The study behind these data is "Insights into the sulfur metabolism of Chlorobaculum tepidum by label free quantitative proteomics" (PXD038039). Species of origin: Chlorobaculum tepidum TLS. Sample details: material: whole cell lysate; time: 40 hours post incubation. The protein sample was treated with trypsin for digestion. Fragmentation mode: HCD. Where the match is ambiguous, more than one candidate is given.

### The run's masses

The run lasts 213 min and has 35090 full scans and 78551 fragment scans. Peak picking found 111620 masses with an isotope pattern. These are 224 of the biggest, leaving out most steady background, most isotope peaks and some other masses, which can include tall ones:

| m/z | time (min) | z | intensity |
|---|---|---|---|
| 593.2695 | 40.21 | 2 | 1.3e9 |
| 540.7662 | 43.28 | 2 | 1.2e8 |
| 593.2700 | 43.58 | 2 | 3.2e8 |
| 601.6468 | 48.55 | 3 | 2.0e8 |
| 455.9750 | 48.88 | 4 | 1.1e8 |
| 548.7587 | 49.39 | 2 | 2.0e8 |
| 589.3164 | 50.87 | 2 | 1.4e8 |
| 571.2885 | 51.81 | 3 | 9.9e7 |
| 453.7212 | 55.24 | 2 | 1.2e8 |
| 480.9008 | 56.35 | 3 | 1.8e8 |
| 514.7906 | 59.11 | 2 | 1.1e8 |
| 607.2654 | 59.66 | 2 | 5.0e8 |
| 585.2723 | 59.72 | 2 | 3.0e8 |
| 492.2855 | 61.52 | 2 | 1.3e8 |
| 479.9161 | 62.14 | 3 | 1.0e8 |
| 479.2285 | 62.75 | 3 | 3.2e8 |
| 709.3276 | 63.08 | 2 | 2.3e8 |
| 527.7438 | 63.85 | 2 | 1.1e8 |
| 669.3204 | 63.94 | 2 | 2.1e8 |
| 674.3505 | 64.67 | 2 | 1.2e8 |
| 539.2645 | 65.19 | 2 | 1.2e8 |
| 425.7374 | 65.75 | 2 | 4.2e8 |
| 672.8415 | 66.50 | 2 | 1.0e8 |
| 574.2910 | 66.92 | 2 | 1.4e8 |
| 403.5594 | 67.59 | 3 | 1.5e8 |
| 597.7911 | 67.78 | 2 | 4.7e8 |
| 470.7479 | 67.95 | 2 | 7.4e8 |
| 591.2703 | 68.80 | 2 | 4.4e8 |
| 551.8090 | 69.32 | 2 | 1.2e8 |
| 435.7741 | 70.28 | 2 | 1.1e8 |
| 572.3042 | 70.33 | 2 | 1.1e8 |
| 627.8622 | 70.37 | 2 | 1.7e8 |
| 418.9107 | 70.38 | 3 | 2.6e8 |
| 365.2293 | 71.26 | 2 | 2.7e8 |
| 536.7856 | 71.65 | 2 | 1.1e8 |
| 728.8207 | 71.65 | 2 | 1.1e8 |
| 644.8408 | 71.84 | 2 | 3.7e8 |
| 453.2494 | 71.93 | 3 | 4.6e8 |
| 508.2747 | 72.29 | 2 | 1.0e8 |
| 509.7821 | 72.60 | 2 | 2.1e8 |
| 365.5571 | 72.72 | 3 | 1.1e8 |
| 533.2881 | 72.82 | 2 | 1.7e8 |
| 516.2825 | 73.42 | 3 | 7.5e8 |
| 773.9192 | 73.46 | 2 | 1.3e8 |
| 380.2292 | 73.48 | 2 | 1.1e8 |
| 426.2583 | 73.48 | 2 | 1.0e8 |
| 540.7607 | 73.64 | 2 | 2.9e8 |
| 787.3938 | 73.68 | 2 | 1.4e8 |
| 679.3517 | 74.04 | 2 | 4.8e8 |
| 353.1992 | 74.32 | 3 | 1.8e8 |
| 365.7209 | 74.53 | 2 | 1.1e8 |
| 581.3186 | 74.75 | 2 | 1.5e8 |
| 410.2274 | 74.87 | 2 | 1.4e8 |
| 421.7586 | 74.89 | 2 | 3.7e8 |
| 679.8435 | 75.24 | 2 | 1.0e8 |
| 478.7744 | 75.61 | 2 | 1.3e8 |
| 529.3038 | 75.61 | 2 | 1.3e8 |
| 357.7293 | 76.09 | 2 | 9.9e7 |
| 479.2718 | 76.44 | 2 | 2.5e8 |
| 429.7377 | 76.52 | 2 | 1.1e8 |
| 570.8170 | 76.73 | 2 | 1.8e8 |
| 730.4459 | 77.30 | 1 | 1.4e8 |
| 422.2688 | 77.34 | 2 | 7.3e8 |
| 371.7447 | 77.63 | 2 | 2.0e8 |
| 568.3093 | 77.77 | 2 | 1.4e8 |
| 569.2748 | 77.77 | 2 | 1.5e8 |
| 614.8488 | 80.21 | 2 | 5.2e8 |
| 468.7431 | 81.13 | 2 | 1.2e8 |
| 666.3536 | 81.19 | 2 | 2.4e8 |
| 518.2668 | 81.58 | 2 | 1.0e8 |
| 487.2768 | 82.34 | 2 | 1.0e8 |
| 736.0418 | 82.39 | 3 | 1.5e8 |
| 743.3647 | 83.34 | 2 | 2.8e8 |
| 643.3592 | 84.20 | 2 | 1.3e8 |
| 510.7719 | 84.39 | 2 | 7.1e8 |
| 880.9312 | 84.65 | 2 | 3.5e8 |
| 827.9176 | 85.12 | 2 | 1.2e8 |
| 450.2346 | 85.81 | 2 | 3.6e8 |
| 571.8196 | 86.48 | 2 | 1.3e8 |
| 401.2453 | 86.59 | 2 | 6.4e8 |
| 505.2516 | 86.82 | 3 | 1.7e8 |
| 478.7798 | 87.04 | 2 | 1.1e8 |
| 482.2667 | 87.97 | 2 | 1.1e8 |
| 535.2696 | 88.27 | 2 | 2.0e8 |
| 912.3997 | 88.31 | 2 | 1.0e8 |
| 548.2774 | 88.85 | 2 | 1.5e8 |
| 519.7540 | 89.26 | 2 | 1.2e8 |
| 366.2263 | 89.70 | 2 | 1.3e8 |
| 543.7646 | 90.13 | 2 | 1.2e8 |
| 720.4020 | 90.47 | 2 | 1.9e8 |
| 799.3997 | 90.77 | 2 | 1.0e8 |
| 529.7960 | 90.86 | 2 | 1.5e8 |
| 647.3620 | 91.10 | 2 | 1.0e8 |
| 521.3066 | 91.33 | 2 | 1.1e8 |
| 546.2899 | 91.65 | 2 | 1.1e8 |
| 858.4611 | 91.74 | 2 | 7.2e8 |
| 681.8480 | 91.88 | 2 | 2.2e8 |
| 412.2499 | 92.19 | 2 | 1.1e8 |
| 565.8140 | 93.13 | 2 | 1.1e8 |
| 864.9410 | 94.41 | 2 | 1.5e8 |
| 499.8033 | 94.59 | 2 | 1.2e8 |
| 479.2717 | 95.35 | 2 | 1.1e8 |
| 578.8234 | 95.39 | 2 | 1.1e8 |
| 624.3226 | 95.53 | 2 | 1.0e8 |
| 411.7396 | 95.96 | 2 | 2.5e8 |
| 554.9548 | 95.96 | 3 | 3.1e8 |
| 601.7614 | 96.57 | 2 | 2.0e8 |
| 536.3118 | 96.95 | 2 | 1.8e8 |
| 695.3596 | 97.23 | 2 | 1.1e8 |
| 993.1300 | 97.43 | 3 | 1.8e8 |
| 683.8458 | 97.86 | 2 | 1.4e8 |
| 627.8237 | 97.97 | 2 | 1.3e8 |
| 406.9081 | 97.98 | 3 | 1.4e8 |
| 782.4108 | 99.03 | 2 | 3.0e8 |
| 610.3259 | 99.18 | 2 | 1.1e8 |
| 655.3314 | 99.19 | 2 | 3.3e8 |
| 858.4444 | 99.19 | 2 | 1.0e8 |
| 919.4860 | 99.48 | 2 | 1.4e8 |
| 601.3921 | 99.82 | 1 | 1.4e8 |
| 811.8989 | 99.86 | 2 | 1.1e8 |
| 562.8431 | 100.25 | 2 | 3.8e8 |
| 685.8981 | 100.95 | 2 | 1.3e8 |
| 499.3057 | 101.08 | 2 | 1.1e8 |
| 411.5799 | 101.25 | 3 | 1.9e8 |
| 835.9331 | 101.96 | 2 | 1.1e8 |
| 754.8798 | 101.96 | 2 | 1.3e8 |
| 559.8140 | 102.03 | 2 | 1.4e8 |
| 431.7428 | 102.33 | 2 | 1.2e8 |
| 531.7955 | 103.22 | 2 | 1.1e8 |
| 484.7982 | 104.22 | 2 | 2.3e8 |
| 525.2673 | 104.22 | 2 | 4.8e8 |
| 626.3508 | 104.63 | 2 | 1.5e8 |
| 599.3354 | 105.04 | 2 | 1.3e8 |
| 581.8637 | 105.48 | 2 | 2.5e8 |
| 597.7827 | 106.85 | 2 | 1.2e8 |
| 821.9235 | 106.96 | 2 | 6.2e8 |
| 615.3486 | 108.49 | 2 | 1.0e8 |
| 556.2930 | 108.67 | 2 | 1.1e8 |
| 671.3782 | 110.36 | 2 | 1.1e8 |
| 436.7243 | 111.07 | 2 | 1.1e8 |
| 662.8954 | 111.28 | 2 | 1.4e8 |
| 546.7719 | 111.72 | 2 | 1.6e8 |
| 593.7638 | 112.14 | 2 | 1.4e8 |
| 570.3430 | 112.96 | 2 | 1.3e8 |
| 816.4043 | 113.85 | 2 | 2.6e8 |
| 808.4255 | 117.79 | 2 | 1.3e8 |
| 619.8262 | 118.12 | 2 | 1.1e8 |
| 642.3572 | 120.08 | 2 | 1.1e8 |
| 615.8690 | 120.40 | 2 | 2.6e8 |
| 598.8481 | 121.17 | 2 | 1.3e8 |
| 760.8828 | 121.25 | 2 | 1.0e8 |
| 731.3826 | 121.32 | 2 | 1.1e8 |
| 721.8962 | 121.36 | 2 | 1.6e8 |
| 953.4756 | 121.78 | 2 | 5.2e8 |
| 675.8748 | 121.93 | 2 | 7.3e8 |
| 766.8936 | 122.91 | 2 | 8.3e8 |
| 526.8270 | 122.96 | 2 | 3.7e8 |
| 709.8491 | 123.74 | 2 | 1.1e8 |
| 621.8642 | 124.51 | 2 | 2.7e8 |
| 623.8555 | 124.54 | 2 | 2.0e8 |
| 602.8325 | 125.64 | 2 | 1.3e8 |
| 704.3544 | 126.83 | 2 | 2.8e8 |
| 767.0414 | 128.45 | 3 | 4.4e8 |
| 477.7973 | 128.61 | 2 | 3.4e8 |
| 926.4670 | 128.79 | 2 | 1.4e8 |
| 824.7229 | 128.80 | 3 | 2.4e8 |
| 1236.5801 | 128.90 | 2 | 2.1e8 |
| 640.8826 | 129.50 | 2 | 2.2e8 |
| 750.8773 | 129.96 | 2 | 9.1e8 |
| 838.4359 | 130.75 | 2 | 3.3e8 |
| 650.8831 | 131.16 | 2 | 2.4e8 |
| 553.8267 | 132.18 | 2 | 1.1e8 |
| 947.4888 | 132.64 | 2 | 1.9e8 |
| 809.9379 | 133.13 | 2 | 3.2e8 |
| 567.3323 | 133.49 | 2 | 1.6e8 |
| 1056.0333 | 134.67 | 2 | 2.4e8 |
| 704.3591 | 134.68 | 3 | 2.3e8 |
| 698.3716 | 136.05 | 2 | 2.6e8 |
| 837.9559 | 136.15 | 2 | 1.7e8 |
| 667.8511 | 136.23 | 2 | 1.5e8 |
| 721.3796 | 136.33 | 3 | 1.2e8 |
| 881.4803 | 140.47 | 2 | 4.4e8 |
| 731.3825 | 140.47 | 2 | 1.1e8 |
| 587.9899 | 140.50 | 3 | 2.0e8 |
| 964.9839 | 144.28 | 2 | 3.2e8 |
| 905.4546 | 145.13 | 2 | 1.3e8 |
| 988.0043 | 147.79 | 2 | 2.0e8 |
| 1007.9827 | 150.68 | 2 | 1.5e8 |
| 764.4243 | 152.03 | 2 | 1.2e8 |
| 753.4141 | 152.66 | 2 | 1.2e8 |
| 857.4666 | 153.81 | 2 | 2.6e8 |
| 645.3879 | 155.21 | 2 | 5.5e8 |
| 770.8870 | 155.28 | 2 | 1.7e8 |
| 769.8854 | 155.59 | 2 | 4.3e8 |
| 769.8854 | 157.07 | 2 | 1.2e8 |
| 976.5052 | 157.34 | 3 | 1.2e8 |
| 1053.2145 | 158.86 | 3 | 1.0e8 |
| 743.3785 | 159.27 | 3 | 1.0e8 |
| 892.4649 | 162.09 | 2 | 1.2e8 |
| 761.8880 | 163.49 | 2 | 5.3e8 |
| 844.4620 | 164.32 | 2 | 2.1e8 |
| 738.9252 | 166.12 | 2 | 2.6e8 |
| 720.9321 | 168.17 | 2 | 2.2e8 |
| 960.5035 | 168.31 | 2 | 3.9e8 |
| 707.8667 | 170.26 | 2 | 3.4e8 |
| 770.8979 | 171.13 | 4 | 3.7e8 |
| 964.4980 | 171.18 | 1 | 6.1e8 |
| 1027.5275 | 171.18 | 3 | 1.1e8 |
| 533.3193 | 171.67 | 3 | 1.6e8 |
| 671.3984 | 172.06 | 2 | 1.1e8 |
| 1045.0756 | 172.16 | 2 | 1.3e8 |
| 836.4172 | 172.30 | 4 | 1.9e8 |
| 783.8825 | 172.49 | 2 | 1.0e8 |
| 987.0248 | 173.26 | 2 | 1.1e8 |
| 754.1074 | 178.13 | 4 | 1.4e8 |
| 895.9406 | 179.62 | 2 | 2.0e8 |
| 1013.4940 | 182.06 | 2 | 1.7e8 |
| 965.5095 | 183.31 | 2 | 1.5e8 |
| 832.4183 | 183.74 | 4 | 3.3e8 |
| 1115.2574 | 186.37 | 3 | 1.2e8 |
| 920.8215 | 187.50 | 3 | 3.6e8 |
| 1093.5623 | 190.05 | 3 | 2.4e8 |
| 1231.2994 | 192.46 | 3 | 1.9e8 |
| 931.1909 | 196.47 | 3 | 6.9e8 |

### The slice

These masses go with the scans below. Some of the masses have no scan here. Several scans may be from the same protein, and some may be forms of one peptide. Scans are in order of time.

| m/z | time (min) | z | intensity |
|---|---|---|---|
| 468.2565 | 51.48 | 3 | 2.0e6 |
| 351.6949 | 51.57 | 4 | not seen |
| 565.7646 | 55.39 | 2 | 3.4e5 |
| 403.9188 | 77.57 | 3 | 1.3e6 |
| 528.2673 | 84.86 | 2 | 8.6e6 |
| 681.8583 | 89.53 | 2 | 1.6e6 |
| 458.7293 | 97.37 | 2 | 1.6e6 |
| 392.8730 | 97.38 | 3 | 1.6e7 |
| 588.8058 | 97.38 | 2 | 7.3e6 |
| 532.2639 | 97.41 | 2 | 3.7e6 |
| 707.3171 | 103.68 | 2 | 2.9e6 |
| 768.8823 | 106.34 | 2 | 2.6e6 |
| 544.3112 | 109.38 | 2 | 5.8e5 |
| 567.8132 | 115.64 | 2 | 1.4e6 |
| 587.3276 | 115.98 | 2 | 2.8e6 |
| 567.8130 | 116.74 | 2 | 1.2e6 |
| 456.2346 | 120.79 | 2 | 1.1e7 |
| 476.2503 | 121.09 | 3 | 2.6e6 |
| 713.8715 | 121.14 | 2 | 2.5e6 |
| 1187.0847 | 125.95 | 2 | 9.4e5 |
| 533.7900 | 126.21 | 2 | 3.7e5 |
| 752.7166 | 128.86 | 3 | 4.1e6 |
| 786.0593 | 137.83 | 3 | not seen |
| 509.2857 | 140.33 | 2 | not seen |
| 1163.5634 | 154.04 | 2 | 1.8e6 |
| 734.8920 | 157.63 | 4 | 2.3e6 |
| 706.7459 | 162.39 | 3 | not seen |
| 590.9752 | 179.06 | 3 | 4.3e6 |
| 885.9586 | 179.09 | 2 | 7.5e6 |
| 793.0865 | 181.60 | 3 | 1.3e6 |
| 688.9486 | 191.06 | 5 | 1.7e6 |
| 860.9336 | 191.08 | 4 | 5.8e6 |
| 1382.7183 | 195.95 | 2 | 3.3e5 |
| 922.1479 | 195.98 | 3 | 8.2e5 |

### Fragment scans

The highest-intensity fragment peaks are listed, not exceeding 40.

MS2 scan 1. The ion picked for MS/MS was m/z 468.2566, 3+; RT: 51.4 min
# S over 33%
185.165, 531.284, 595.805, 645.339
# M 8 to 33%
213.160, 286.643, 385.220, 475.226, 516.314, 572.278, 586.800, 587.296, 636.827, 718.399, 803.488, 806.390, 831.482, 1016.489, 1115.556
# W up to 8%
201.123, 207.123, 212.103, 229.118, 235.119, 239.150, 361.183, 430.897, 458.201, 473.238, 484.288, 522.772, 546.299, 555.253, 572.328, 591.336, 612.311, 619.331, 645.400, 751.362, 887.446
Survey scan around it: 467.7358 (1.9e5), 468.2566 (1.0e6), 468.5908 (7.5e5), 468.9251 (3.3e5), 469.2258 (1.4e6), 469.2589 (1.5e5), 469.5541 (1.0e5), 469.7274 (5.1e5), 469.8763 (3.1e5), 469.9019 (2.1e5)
Putative peptide: IVEVRPHPNADR 99%
Source protein: Phenylalanine--tRNA ligase beta subunit (pheT, Q8KEF9)
Ions assigned:
361.183  y3
475.226  y4
572.278  y5
286.643  y5^2+
806.390  y7
531.284  y9^2+
595.805  y10^2+
645.339  y11^2+
213.160  b2
831.482  b7
458.201  y4-NH3
555.253  y5-NH3
473.238  y8-NH3^2+
522.772  y9-NH3^2+
586.800  y10-H2O^2+
587.296  y10-NH3^2+
636.827  y11-NH3^2+
185.165  a2
803.488  a7
201.123  int VE-CO
207.123  int PH-CO
212.103  int PN
229.118  int VE
235.119  int PH
385.220  int EVR
484.288  int VEVR

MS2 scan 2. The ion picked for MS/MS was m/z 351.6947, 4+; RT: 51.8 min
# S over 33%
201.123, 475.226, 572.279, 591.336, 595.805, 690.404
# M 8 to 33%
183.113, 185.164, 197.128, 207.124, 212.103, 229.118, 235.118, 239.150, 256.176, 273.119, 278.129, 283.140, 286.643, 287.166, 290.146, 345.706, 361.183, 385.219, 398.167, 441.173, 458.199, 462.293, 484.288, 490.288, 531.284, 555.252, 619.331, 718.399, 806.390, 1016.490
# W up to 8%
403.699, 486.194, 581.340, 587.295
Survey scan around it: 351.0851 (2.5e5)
Putative peptide: IVEVRPHPNADR via the M+1 peak 99%
Source protein: Phenylalanine--tRNA ligase beta subunit (pheT, Q8KEF9)
Ions assigned:
290.146  y2
361.183  y3
475.226  y4
572.279  y5
286.643  y5^2+
806.390  y7
403.699  y7^2+
531.284  y9^2+
595.805  y10^2+
273.119  y2-NH3
458.199  y4-NH3
555.252  y5-NH3
278.129  y5-NH3^2+
587.295  y10-NH3^2+
185.164  a2
201.123  int VE-CO
207.124  int PH-CO
212.103  int PN
229.118  int VE
235.118  int PH
256.176  int VR
283.140  int PNA
385.219  int EVR
398.167  int PNAD
484.288  int VEVR
490.288  int VRPH

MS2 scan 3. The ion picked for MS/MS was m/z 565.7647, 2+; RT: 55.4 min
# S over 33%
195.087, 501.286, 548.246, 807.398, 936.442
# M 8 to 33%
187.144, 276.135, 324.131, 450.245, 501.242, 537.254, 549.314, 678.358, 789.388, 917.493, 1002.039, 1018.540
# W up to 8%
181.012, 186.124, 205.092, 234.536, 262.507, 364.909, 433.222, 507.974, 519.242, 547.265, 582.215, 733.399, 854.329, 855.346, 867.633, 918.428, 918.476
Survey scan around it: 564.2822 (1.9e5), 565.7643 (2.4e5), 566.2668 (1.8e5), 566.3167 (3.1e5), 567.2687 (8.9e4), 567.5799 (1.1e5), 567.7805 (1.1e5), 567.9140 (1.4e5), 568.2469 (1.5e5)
Putative peptide: GHEEEVFQR 99%
Source protein: Putative regulatory protein FmdB zinc ribbon domain-containing protein (CT2097, Q8KAQ9)
Ions assigned:
450.245  y3
549.314  y4
678.358  y5
807.398  y6
936.442  y7
537.254  y8^2+
195.087  b2
324.131  b3
582.215  b5
433.222  y3-NH3
789.388  y6-H2O
918.428  y7-H2O
276.135  int FQ

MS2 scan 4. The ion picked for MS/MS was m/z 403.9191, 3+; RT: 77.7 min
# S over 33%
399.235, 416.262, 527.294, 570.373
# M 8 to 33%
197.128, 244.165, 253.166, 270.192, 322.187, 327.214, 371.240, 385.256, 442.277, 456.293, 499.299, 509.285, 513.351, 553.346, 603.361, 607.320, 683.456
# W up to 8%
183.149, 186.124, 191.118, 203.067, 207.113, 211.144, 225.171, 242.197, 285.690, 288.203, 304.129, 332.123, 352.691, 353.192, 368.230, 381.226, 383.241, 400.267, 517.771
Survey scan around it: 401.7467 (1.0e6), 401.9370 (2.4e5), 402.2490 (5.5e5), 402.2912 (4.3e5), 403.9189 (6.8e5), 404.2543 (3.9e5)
Putative peptide: RLEQIGLRPK 99%
Source protein: Phenylalanine--tRNA ligase beta subunit (pheT, Q8KEF9)
Ions assigned:
244.165  y2
400.267  y3
513.351  y4
570.373  y5
285.690  y5^2+
683.456  y6
270.192  b2
399.235  b3
527.294  b4
383.241  y3-NH3
553.346  y5-NH3
253.166  b2-NH3
381.226  b3-H2O
191.118  b3-H2O^2+
509.285  b4-H2O
242.197  a2
371.240  a3
499.299  a4
327.214  int GLR

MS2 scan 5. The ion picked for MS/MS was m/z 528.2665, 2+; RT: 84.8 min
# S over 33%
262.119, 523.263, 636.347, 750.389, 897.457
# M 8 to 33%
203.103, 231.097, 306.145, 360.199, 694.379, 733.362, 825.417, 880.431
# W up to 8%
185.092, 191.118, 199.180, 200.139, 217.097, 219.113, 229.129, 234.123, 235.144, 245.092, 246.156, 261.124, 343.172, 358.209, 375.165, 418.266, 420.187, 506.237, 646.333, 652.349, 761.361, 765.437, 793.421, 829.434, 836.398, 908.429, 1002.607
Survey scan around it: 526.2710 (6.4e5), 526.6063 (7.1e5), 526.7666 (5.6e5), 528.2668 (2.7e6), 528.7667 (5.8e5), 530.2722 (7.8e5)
Putative peptide: SAFNIYNAR 99%
Source protein: Phenylalanine--tRNA ligase beta subunit (pheT, Q8KEF9)
Ions assigned:
246.156  y2
360.199  y3
523.263  y4
636.347  y5
750.389  y6
897.457  y7
306.145  b3
420.187  b4
229.129  y2-NH3
343.172  y3-NH3
506.237  y4-NH3
733.362  y6-NH3
880.431  y7-NH3
191.118  int AF-CO
219.113  int AF
234.123  int FN-CO
262.119  int FN

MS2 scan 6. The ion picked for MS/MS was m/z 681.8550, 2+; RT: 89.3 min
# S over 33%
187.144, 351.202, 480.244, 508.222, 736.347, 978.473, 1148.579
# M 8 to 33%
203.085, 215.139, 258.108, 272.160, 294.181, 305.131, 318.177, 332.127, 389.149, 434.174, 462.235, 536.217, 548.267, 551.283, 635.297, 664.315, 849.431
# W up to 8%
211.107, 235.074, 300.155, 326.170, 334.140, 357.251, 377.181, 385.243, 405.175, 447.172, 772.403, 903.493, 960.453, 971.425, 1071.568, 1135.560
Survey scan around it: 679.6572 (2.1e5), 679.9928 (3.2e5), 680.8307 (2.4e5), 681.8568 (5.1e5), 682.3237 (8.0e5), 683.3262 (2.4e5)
Putative peptide: TIGIEITSTENGK 90%
Source protein: Phenylalanine--tRNA ligase beta subunit (pheT, Q8KEF9)
Ions assigned:
318.177  y3
548.267  y5
635.297  y6
736.347  y7
849.431  y8
978.473  y9
1148.579  y11
215.139  b2
272.160  b3
385.243  b4
960.453  y9-H2O
187.144  a2
357.251  a4
300.155  int GIE

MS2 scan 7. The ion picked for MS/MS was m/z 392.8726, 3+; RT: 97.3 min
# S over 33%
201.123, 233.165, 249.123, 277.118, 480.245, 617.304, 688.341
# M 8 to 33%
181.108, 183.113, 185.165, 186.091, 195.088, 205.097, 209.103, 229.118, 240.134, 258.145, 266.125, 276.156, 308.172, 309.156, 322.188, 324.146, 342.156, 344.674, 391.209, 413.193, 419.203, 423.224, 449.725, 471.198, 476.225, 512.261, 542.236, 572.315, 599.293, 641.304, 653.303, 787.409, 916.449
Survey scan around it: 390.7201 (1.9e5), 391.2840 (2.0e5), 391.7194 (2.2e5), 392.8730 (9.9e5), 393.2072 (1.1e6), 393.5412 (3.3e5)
Putative peptide: LFEVAHGFEK 99%
Source protein: Phenylalanine--tRNA ligase beta subunit (pheT, Q8KEF9)
Ions assigned:
276.156  y2
423.224  y3
480.245  y4
617.304  y5
309.156  y5^2+
688.341  y6
344.674  y6^2+
787.409  y7
916.449  y8
258.145  y2-H2O
599.293  y5-H2O
449.725  y8-H2O^2+
233.165  a2
266.125  int AHG
308.172  int VAH
342.156  int HGF
413.193  int AHGF
471.198  int HGFE

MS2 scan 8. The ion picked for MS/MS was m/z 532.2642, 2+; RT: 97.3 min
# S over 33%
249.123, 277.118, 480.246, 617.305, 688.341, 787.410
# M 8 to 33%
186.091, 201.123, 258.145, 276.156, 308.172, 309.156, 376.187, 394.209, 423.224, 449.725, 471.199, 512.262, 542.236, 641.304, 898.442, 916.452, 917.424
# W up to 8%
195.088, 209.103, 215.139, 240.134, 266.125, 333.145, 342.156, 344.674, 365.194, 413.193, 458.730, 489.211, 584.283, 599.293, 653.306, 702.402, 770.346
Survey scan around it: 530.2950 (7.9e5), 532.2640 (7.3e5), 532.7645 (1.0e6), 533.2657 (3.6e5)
Against scan 7, this peptide measures about 113.08 Da lighter. The peaks in common include that scan's y3, y4, y5, y5^2+, y6, y6^2+, y7 and y8.
Putative peptide: FEVAHGFEK 99%
Source protein: Phenylalanine--tRNA ligase beta subunit (pheT, Q8KEF9)
Ions assigned:
276.156  y2
423.224  y3
480.246  y4
617.305  y5
309.156  y5^2+
688.341  y6
344.674  y6^2+
787.410  y7
394.209  y7^2+
916.452  y8
458.730  y8^2+
277.118  b2
376.187  b3
584.283  b5
641.304  b6
917.424  b8
258.145  y2-H2O
599.293  y5-H2O
898.442  y8-H2O
449.725  y8-H2O^2+
249.123  a2
195.088  int HG
209.103  int AH
266.125  int AHG
308.172  int VAH
342.156  int HGF
365.194  int VAHG
413.193  int AHGF
471.199  int HGFE

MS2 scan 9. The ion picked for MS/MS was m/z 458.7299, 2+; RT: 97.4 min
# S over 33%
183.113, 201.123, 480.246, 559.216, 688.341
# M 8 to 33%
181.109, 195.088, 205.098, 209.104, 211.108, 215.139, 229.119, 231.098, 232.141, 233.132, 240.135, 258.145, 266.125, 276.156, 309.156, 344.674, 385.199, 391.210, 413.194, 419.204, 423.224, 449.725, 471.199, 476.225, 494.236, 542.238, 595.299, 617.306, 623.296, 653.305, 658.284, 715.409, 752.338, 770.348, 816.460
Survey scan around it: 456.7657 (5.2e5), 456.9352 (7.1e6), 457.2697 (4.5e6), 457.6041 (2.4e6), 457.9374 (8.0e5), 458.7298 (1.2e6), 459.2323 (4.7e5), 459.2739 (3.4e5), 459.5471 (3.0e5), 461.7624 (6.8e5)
Compared with scan 8, the neutral mass is about 147.07 Da lighter. The peaks in common include that scan's y2, y3, y4, y5, y5^2+, y6 and y6^2+. Moved by the same mass: that scan's b3 to 229.119 (b2 here), b6 to 494.236 (b5 here), b8 to 770.348 (b7 here).
Putative peptide: EVAHGFEK 99%
Source protein: Phenylalanine--tRNA ligase beta subunit (pheT, Q8KEF9)
Ions assigned:
276.156  y2
423.224  y3
480.246  y4
617.306  y5
309.156  y5^2+
688.341  y6
344.674  y6^2+
229.119  b2
494.236  b5
770.348  b7
258.145  y2-H2O
385.199  y7-H2O^2+
211.108  b2-H2O
419.204  b4-H2O
476.225  b5-H2O
623.296  b6-H2O
752.338  b7-H2O
201.123  a2
449.725  prec-H2O^2+
181.109  int AH-CO
195.088  int HG
205.098  int GF
209.104  int AH
266.125  int AHG
413.194  int AHGF
471.199  int HGFE

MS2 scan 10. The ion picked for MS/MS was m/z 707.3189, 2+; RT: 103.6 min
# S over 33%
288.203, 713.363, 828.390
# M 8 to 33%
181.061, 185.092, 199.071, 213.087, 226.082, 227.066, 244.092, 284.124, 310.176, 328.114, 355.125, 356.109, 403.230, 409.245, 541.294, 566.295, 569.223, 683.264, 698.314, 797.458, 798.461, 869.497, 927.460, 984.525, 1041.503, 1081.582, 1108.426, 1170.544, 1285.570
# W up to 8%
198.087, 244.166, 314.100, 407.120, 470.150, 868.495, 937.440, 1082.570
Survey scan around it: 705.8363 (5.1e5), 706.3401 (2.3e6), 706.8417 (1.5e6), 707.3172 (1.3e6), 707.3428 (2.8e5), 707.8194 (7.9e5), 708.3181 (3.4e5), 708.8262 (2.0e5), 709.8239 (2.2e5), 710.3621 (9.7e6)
Putative peptide: QDENVDFYDLR 99%
Source protein: Phenylalanine--tRNA ligase beta subunit (pheT, Q8KEF9)
Ions assigned:
288.203  y2
403.230  y3
566.295  y4
713.363  y5
828.390  y6
927.460  y7
1041.503  y8
1170.544  y9
1285.570  y10
244.092  b2
226.082  b2-H2O
227.066  b2-NH3
355.125  b3-H2O
356.109  b3-NH3
470.150  b4-NH3
569.223  b5-NH3
683.264  b6-H2O
1108.426  b9-H2O
698.314  prec-H2O^2+

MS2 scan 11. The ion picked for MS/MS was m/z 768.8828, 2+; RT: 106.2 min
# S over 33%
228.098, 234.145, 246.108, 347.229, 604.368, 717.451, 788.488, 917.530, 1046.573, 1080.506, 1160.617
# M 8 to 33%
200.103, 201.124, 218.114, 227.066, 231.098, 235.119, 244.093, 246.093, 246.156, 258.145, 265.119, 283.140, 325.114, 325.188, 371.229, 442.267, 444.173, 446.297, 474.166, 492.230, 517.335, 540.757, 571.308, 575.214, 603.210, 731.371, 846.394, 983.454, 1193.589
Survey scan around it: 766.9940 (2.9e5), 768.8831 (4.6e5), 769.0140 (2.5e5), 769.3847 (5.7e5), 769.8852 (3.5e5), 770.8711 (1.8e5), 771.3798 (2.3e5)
Putative peptide: SGTMNEEAISAVISK 99%
Source protein: Phenylalanine--tRNA ligase beta subunit (pheT, Q8KEF9)
Ions assigned:
234.145  y2
347.229  y3
446.297  y4
517.335  y5
604.368  y6
717.451  y7
788.488  y8
917.530  y9
1046.573  y10
1160.617  y11
246.108  b3
228.098  b3-H2O
474.166  b5-NH3
603.210  b6-NH3
218.114  a3
201.124  int IS
244.093  int NE
246.093  int MN
258.145  int SAV
371.229  int ISAV
444.173  int NEEA
Looks chimeric with: EDGSTYTEVEIPHDLENEAR, 3+, precursor 768.68. Ions: y2 246.156, y6 731.371, y7 846.394, y8 983.454, y9 1080.506, y10 1193.589

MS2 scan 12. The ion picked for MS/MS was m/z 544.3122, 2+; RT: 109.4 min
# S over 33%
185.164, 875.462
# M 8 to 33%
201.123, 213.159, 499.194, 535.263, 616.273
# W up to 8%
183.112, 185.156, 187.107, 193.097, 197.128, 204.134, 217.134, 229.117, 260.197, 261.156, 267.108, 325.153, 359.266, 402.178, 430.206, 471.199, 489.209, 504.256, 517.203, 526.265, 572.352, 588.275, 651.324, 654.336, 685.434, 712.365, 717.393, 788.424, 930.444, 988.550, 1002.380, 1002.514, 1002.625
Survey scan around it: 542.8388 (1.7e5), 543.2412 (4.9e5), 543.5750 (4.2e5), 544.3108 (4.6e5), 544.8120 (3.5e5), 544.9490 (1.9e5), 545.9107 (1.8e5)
Putative peptide: VISAD[Dehydrated]GGFVLK 85%
Source protein: Putative regulatory protein FmdB zinc ribbon domain-containing protein (CT2097, Q8KAQ9)
Ions assigned:
260.197  y2
359.266  y3
717.393  y7
788.424  y8
875.462  y9
988.550  y10
213.159  b2
185.164  a2
183.112  int IS-H2O
201.123  int IS

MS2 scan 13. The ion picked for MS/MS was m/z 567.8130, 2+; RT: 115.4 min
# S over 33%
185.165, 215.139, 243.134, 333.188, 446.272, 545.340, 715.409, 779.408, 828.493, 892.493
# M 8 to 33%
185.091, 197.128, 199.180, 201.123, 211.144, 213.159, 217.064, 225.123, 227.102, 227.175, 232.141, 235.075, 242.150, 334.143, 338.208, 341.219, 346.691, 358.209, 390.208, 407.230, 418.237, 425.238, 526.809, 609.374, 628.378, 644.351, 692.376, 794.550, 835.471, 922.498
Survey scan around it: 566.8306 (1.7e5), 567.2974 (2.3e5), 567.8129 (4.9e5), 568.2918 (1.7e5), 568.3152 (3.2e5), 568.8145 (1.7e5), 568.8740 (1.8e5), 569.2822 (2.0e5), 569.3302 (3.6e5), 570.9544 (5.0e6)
Putative peptide: ELLSM[Oxidation]VITGR 99%
Source protein: Phenylalanine--tRNA ligase beta subunit (pheT, Q8KEF9)
Ions assigned:
232.141  y2
333.188  y3
446.272  y4
545.340  y5
692.376  y6
346.691  y6^2+
779.408  y7
390.208  y7^2+
892.493  y8
243.134  b2
628.378  y6-CH4SO
715.409  y7-CH4SO
358.209  y7-CH4SO^2+
828.493  y8-CH4SO
225.123  b2-H2O
338.208  b3-H2O
425.238  b4-H2O
215.139  a2
185.165  int VI-CO
199.180  int LL-CO
201.123  int LS
213.159  int VI
217.064  int SM[Oxidation]-H2O
227.175  int LL
235.075  int SM[Oxidation]
334.143  int SM[Oxidation]V

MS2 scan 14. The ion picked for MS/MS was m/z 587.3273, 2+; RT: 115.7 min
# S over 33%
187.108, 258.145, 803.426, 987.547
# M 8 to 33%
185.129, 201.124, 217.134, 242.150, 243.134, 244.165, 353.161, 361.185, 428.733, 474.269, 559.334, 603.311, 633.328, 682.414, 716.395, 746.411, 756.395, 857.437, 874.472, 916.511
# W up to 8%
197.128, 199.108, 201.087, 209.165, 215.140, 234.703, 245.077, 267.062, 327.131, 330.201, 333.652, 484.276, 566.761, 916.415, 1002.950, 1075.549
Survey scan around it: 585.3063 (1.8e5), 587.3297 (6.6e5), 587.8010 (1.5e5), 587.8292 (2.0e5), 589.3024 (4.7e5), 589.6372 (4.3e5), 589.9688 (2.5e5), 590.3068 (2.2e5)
Putative peptide: SVALSLELADR 99%
Source protein: Phenylalanine--tRNA ligase beta subunit (pheT, Q8KEF9)
Ions assigned:
361.185  y3
474.269  y4
603.311  y5
716.395  y6
803.426  y7
916.511  y8
987.547  y9
187.108  b2
258.145  b3
185.129  int AL
201.124  int LS
215.140  int LE-CO
243.134  int LE

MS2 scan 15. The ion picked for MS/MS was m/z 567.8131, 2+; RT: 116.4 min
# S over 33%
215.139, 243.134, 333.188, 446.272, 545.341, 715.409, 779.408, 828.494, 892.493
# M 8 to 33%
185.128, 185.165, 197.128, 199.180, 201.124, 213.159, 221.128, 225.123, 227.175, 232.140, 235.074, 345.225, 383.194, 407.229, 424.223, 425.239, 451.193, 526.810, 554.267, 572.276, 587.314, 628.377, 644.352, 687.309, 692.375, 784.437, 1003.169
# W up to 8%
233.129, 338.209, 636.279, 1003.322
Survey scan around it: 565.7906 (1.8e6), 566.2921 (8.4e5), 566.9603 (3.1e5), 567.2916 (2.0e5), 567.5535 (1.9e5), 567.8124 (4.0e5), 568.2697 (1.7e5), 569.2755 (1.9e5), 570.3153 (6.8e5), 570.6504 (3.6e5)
Same precursor as scan 13. The peaks in common include that scan's b2, y2, y3, y4, y5, y6, y7 and y8.
Putative peptide: ELLSM[Oxidation]VITGR 99%
Source protein: Phenylalanine--tRNA ligase beta subunit (pheT, Q8KEF9)
Ions assigned:
232.140  y2
333.188  y3
446.272  y4
545.341  y5
692.375  y6
779.408  y7
892.493  y8
243.134  b2
628.377  y6-CH4SO
715.409  y7-CH4SO
828.494  y8-CH4SO
225.123  b2-H2O
338.209  b3-H2O
425.239  b4-H2O
572.276  b5-H2O
215.139  a2
185.165  int VI-CO
199.180  int LL-CO
201.124  int LS
213.159  int VI
227.175  int LL
235.074  int SM[Oxidation]

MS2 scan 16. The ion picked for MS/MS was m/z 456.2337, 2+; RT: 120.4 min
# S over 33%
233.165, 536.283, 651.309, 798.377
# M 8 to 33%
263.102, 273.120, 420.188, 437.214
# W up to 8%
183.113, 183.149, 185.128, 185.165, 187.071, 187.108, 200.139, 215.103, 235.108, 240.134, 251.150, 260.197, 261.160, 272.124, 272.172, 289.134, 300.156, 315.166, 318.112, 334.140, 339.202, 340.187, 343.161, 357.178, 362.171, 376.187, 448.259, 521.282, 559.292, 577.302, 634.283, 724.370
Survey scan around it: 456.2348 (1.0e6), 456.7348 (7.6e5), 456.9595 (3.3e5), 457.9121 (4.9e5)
Putative peptide: IFDVFDR 99%
Source protein: Phenylalanine--tRNA ligase beta subunit (pheT, Q8KEF9)
Ions assigned:
437.214  y3
536.283  y4
651.309  y5
798.377  y6
261.160  b2
376.187  b3
273.120  y2-NH3
420.188  y3-NH3
634.283  y5-NH3
233.165  a2
187.108  int DV-CO
215.103  int DV
235.108  int FD-CO
263.102  int FD
362.171  int FDV

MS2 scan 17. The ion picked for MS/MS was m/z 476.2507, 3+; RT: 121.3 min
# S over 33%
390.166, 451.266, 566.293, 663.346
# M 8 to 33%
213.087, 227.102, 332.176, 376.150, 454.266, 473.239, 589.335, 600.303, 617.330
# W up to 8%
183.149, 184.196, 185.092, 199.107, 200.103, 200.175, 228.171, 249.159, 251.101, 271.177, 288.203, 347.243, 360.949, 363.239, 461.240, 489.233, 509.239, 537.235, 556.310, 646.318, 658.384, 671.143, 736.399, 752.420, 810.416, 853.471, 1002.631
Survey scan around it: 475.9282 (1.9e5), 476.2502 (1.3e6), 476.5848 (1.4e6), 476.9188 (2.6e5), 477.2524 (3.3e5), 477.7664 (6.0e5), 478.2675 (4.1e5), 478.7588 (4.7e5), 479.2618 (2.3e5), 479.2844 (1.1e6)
Putative peptide: KVPEYFPDYLR 99%
Source protein: Phenylalanine--tRNA ligase beta subunit (pheT, Q8KEF9)
Ions assigned:
288.203  y2
451.266  y3
566.293  y4
663.346  y5
332.176  y5^2+
810.416  y6
228.171  b2
454.266  b4
617.330  b5
271.177  y2-NH3
646.318  y5-NH3
600.303  b5-NH3
200.175  a2
589.335  a5
185.092  int PD-CO
199.107  int PE-CO
213.087  int PD
227.102  int PE
376.150  int PDY
390.166  int PEY
489.233  int VPEY
537.235  int PEYF

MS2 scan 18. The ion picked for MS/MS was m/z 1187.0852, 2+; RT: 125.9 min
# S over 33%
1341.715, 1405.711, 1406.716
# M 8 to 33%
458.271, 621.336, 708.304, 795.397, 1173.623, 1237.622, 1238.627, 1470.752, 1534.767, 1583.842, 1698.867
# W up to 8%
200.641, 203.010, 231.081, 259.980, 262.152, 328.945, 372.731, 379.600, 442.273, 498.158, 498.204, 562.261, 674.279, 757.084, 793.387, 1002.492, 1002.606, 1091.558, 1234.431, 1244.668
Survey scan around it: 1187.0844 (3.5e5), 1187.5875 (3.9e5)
Putative peptide: LYGYNNLEPAPVM[Oxidation]VSSYPVSR via the M+1 peak 90%
Source protein: Phenylalanine--tRNA ligase beta subunit (pheT, Q8KEF9)
Ions assigned:
262.152  y2
458.271  y4
621.336  y5
795.397  y7
1237.622  y11
1405.711  y13
1534.767  y14
1173.623  y11-CH4SO
1244.668  y12-CH4SO
1341.715  y13-CH4SO
1470.752  y14-CH4SO
1583.842  y15-CH4SO
708.304  b6-NH3
1238.627  y11 M+1
1406.716  y13 M+1

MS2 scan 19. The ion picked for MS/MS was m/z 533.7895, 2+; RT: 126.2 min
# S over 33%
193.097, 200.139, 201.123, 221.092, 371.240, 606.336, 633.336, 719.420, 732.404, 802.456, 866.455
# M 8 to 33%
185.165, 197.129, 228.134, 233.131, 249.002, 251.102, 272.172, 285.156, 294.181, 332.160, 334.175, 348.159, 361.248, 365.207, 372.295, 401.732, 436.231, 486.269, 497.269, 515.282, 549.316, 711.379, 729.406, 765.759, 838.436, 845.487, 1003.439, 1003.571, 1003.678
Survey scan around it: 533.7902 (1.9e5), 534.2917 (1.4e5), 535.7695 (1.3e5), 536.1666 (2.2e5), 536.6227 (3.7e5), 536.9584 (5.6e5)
Putative peptide: SIM[Oxidation]IGLNFR 99%
Source protein: Phenylalanine--tRNA ligase beta subunit (pheT, Q8KEF9)
Ions assigned:
436.231  y3
549.316  y4
606.336  y5
719.420  y6
866.455  y7
201.123  b2
348.159  b3
802.456  y7-CH4SO
285.156  int GLN

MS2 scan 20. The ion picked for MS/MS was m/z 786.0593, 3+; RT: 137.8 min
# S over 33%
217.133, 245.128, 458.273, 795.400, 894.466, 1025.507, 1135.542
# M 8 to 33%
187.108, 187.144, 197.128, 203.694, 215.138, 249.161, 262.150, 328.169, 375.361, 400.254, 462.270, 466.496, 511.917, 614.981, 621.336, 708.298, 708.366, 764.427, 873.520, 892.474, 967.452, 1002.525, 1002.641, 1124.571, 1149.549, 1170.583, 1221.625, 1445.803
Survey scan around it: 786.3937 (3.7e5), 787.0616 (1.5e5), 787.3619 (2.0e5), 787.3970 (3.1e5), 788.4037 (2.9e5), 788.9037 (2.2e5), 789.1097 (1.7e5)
Putative peptide: LYGYNNLEPAPVMVSSYPVSR 99%
Source protein: Phenylalanine--tRNA ligase beta subunit (pheT, Q8KEF9)
Ions assigned:
262.150  y2
458.273  y4
621.336  y5
708.366  y6
795.400  y7
894.466  y8
1025.507  y9
1124.571  y10
1221.625  y11
967.452  b8
1135.542  b10
245.128  y2-NH3
708.298  b6-NH3
249.161  a2
187.108  int VS
197.128  int PV
328.169  int PVM

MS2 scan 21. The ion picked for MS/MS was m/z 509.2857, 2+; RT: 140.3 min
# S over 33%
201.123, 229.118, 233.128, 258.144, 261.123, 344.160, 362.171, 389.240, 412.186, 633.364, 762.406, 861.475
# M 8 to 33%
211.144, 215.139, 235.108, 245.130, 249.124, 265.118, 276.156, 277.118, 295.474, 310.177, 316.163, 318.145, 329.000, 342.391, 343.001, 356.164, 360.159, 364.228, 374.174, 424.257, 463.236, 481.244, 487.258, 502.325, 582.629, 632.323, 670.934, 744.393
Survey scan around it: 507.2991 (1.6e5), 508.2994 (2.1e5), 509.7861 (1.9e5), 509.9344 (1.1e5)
Putative peptide: GVVEMLLEK 99%
Source protein: Phenylalanine--tRNA ligase beta subunit (pheT, Q8KEF9)
Ions assigned:
276.156  y2
389.240  y3
502.325  y4
633.364  y5
762.406  y6
861.475  y7
258.144  y2-H2O
744.393  y6-H2O
356.164  int EML-H2O
360.159  int VEM
374.174  int EML
487.258  int EMLL

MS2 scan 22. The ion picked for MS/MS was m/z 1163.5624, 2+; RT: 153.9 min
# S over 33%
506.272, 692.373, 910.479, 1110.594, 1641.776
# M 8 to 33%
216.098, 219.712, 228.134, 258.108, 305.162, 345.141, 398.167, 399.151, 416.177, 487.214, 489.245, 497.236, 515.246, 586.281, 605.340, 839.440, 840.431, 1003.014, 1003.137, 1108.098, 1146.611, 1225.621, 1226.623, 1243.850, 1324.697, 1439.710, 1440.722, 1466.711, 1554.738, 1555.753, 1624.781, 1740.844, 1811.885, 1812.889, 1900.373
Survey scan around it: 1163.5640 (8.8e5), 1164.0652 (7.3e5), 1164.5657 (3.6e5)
Putative peptide: AVSQEAVSDDVDSIAFSVPSFR 99%
Source protein: Phenylalanine--tRNA ligase beta subunit (pheT, Q8KEF9)
Ions assigned:
506.272  y4
605.340  y5
692.373  y6
839.440  y7
910.479  y8
1110.594  y10
1225.621  y11
1324.697  y12
1439.710  y13
1554.738  y14
1641.776  y15
1740.844  y16
1811.885  y17
515.246  b5
586.281  b6
305.162  y2-NH3
489.245  y4-NH3
497.236  b5-H2O
216.098  int SQ
258.108  int QE
345.141  int SQE
416.177  int SQEA
1226.623  y11 M+1
1440.722  y13 M+1
1555.753  y14 M+1
1812.889  y17 M+1

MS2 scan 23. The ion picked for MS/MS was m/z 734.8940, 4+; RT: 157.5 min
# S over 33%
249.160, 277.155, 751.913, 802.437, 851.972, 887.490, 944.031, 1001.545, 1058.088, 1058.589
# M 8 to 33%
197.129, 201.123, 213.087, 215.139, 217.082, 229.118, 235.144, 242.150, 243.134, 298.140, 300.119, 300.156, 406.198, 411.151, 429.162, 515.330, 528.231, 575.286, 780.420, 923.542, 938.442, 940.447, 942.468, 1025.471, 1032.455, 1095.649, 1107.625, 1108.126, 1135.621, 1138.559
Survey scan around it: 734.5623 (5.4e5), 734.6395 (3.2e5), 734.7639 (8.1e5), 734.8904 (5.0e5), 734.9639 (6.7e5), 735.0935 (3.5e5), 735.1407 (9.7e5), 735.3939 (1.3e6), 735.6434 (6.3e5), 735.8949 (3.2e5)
Putative peptide: YLETDTVLDIAVTPNRPDALSHLGVAR 99%
Source protein: Phenylalanine--tRNA ligase beta subunit (pheT, Q8KEF9)
Ions assigned:
515.330  y5
923.542  y9
1135.621  y11
751.913  y14^2+
802.437  y15^2+
851.972  y16^2+
887.490  y17^2+
944.031  y18^2+
1001.545  y19^2+
1058.088  y20^2+
1107.625  y21^2+
277.155  b2
406.198  b3
249.160  a2
201.123  int TV
213.087  int PD
215.139  int LE-CO
217.082  int TD
229.118  int LD
243.134  int LE
300.156  int DIA
1058.589  y20^2+ M+1
1108.126  y21^2+ M+1

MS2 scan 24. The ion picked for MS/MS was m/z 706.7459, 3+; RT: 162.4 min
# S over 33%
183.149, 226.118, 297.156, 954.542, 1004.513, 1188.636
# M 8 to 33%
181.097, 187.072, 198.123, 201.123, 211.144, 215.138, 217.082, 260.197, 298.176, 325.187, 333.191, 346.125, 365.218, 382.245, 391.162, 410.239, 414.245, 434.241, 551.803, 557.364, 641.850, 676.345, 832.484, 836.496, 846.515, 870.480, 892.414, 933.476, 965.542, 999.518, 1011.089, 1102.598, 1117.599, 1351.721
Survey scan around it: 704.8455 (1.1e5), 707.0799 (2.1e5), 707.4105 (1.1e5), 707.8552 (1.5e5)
Putative peptide: PISEELEVLRPNLAPSLLK 80%
Source protein: Phenylalanine--tRNA ligase beta subunit (pheT, Q8KEF9), if the peptide is right
Ions assigned:
260.197  y2
557.364  y5
846.515  y15^2+
954.542  y17^2+
1011.089  y18^2+
211.144  b2
298.176  b3
183.149  a2
325.187  int PNL
346.125  int SEE

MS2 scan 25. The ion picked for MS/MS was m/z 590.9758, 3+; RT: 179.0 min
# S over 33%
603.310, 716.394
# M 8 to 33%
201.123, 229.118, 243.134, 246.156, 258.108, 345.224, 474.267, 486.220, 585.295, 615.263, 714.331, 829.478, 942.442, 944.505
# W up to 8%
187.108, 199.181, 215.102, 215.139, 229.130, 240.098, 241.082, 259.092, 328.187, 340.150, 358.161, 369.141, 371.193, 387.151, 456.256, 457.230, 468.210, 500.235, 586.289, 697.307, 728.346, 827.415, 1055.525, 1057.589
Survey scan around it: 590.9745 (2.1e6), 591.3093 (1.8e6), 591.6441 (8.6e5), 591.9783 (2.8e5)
Putative peptide: VDIEQEIDLIEEVAR 99%
Source protein: Phenylalanine--tRNA ligase beta subunit (pheT, Q8KEF9)
Ions assigned:
246.156  y2
345.224  y3
474.267  y4
603.310  y5
716.394  y6
829.478  y7
944.505  y8
1057.589  y9
215.102  b2
328.187  b3
457.230  b4
714.331  b6
827.415  b7
942.442  b8
1055.525  b9
229.130  y2-NH3
456.256  y4-H2O
586.289  y5-NH3
697.307  b6-NH3
187.108  a2
201.123  int DI-CO
215.139  int IE-CO
229.118  int DI
240.098  int EQ-H2O
241.082  int EE-H2O
243.134  int IE
258.108  int EQ
259.092  int EE
340.150  int DIE-H2O
358.161  int DIE
369.141  int EQE-H2O
371.193  int IEQ
387.151  int EQE
486.220  int DIEQ
500.235  int IEQE

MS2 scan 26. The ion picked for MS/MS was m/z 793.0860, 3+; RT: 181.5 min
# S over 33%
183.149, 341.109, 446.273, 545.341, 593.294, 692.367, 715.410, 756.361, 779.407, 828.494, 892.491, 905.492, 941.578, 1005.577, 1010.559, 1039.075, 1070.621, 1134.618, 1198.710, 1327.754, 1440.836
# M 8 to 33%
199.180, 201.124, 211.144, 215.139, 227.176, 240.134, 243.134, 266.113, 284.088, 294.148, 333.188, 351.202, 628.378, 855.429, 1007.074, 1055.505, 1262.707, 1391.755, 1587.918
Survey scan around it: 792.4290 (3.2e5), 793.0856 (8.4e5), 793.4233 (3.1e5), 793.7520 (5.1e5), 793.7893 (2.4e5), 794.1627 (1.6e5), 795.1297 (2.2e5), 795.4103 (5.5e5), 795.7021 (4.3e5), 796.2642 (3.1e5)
Compared with scan 15, this peptide measures about 1242.62 Da heavier. Recurring here: that scan's y3, y4, y5, y7 and y8.
Putative peptide: GNEGPLSAFLEKELLSM[Oxidation]VITGR 99%
Source protein: Phenylalanine--tRNA ligase beta subunit (pheT, Q8KEF9)
Ions assigned:
333.188  y3
446.273  y4
545.341  y5
779.407  y7
892.491  y8
1005.577  y9
1134.618  y10
1262.707  y11
1391.755  y12
905.492  y16^2+
1010.559  y18^2+
1039.075  y19^2+
628.378  y6-CH4SO
715.410  y7-CH4SO
828.494  y8-CH4SO
941.578  y9-CH4SO
1070.621  y10-CH4SO
1198.710  y11-CH4SO
1327.754  y12-CH4SO
1440.836  y13-CH4SO
1587.918  y14-CH4SO
1007.074  y19-CH4SO^2+
284.088  b3-NH3
341.109  b4-NH3
183.149  int PL-CO
199.180  int LL-CO
201.124  int LS
211.144  int PL
215.139  int IT
227.176  int LL
243.134  int LE

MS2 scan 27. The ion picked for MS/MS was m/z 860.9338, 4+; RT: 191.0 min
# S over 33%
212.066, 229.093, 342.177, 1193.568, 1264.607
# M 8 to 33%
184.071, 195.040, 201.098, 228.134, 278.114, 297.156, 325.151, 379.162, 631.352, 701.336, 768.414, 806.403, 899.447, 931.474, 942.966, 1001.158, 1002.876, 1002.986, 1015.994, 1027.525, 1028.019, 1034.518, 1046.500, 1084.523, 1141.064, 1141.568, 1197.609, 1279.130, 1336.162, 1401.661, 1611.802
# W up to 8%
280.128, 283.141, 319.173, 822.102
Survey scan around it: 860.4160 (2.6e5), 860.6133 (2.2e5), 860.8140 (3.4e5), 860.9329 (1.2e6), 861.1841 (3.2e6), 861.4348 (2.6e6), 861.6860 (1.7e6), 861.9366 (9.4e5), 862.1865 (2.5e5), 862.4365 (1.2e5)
Putative peptide: NNIVDITNYILHSFGQPLHAFDYHQLAGSR 99%
Source protein: Phenylalanine--tRNA ligase beta subunit (pheT, Q8KEF9)
Ions assigned:
319.173  y3
631.352  y6
768.414  y7
931.474  y8
1046.500  y9
1193.568  y10
1264.607  y11
1401.661  y12
701.336  y12^2+
1611.802  y14
806.403  y14^2+
1015.994  y18^2+
1084.523  y19^2+
1141.064  y20^2+
1197.609  y21^2+
1279.130  y22^2+
1336.162  y23^2+
229.093  b2
342.177  b3
212.066  b2-NH3
325.151  b3-NH3
201.098  a2
228.134  int NI
278.114  int NY
283.141  int GQP
379.162  int TNY
1141.568  y20^2+ M+1

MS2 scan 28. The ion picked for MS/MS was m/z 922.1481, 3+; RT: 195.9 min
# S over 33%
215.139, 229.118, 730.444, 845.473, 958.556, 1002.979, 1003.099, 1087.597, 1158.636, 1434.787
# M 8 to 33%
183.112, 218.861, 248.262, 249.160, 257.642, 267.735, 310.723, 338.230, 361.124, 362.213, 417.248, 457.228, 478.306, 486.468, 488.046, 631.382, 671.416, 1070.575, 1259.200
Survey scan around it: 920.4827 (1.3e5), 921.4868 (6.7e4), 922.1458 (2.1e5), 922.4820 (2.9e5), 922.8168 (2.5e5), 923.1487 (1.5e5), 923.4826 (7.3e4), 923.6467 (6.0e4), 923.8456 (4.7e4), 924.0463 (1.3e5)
Putative peptide: EVLDVFGLDQDVYLAELDVTLLER 90%
Source protein: Phenylalanine--tRNA ligase beta subunit (pheT, Q8KEF9)
Ions assigned:
417.248  y3
631.382  y5
730.444  y6
845.473  y7
958.556  y8
1087.597  y9
1158.636  y10
1434.787  y12
229.118  b2
457.228  b4
1070.575  y9-NH3
215.139  int TL

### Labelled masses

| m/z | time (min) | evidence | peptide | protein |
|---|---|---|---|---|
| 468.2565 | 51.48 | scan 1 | IVEVRPHPNADR | pheT |
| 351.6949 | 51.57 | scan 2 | IVEVRPHPNADR via the M+1 peak | pheT |
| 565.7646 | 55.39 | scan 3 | GHEEEVFQR | Putative regulatory protein FmdB zinc ribbon domain-containing protein (Q8KAQ9) |
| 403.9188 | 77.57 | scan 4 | RLEQIGLRPK | pheT |
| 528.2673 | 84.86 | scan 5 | SAFNIYNAR | pheT |
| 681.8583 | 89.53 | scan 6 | TIGIEITSTENGK | pheT |
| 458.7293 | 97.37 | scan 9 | EVAHGFEK | pheT |
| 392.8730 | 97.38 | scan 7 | LFEVAHGFEK | pheT |
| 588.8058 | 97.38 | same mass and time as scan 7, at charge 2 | LFEVAHGFEK | pheT |
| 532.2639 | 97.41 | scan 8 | FEVAHGFEK | pheT |
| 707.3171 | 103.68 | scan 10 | QDENVDFYDLR | pheT |
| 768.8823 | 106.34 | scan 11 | SGTMNEEAISAVISK | pheT |
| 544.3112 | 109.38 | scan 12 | VISAD[Dehydrated]GGFVLK | Putative regulatory protein FmdB zinc ribbon domain-containing protein (Q8KAQ9) |
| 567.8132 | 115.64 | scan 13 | ELLSM[Oxidation]VITGR | pheT |
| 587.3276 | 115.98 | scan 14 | SVALSLELADR | pheT |
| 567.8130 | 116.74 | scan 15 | ELLSM[Oxidation]VITGR | pheT |
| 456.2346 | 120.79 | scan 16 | IFDVFDR | pheT |
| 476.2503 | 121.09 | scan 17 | KVPEYFPDYLR | pheT |
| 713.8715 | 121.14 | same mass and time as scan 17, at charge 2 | KVPEYFPDYLR | pheT |
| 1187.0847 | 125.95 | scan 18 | LYGYNNLEPAPVM[Oxidation]VSSYPVSR via the M+1 peak | pheT |
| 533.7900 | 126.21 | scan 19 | SIM[Oxidation]IGLNFR | pheT |
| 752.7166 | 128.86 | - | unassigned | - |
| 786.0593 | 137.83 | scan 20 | LYGYNNLEPAPVMVSSYPVSR | pheT |
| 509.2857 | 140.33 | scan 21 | GVVEMLLEK | pheT |
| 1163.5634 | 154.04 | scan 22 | AVSQEAVSDDVDSIAFSVPSFR | pheT |
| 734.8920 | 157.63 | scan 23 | YLETDTVLDIAVTPNRPDALSHLGVAR | pheT |
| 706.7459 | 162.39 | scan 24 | PISEELEVLRPNLAPSLLK (uncertain) | pheT, if the peptide is right |
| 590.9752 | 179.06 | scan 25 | VDIEQEIDLIEEVAR | pheT |
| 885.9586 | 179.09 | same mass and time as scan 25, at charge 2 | VDIEQEIDLIEEVAR | pheT |
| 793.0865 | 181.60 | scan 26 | GNEGPLSAFLEKELLSM[Oxidation]VITGR | pheT |
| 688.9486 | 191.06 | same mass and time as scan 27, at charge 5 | NNIVDITNYILHSFGQPLHAFDYHQLAGSR | pheT |
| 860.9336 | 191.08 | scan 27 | NNIVDITNYILHSFGQPLHAFDYHQLAGSR | pheT |
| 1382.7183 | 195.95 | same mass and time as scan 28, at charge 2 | EVLDVFGLDQDVYLAELDVTLLER | pheT |
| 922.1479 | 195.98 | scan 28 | EVLDVFGLDQDVYLAELDVTLLER | pheT |

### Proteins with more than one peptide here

- Scans 1, 2, 4, 5, 6, 7, 8, 9, 10, 11, 13, 14, 15, 16, 17, 18, 19, 20, 21, 22, 23, 25, 26, 27 and 28: 22 peptides of Phenylalanine--tRNA ligase beta subunit (pheT, Q8KEF9). These scans cover residues 51-62, 155-181, 237-276, 435-512, 571-580, 587-608, 617-636, 643-664, 679-702, 752-758 and 769-794 of its 810 residues. Scan 24 may belong here too.
- Scans 3 and 12: 2 peptides of Putative regulatory protein FmdB zinc ribbon domain-containing protein (CT2097, Q8KAQ9). These scans cover residues 12-20 and 40-50 of its 84 residues.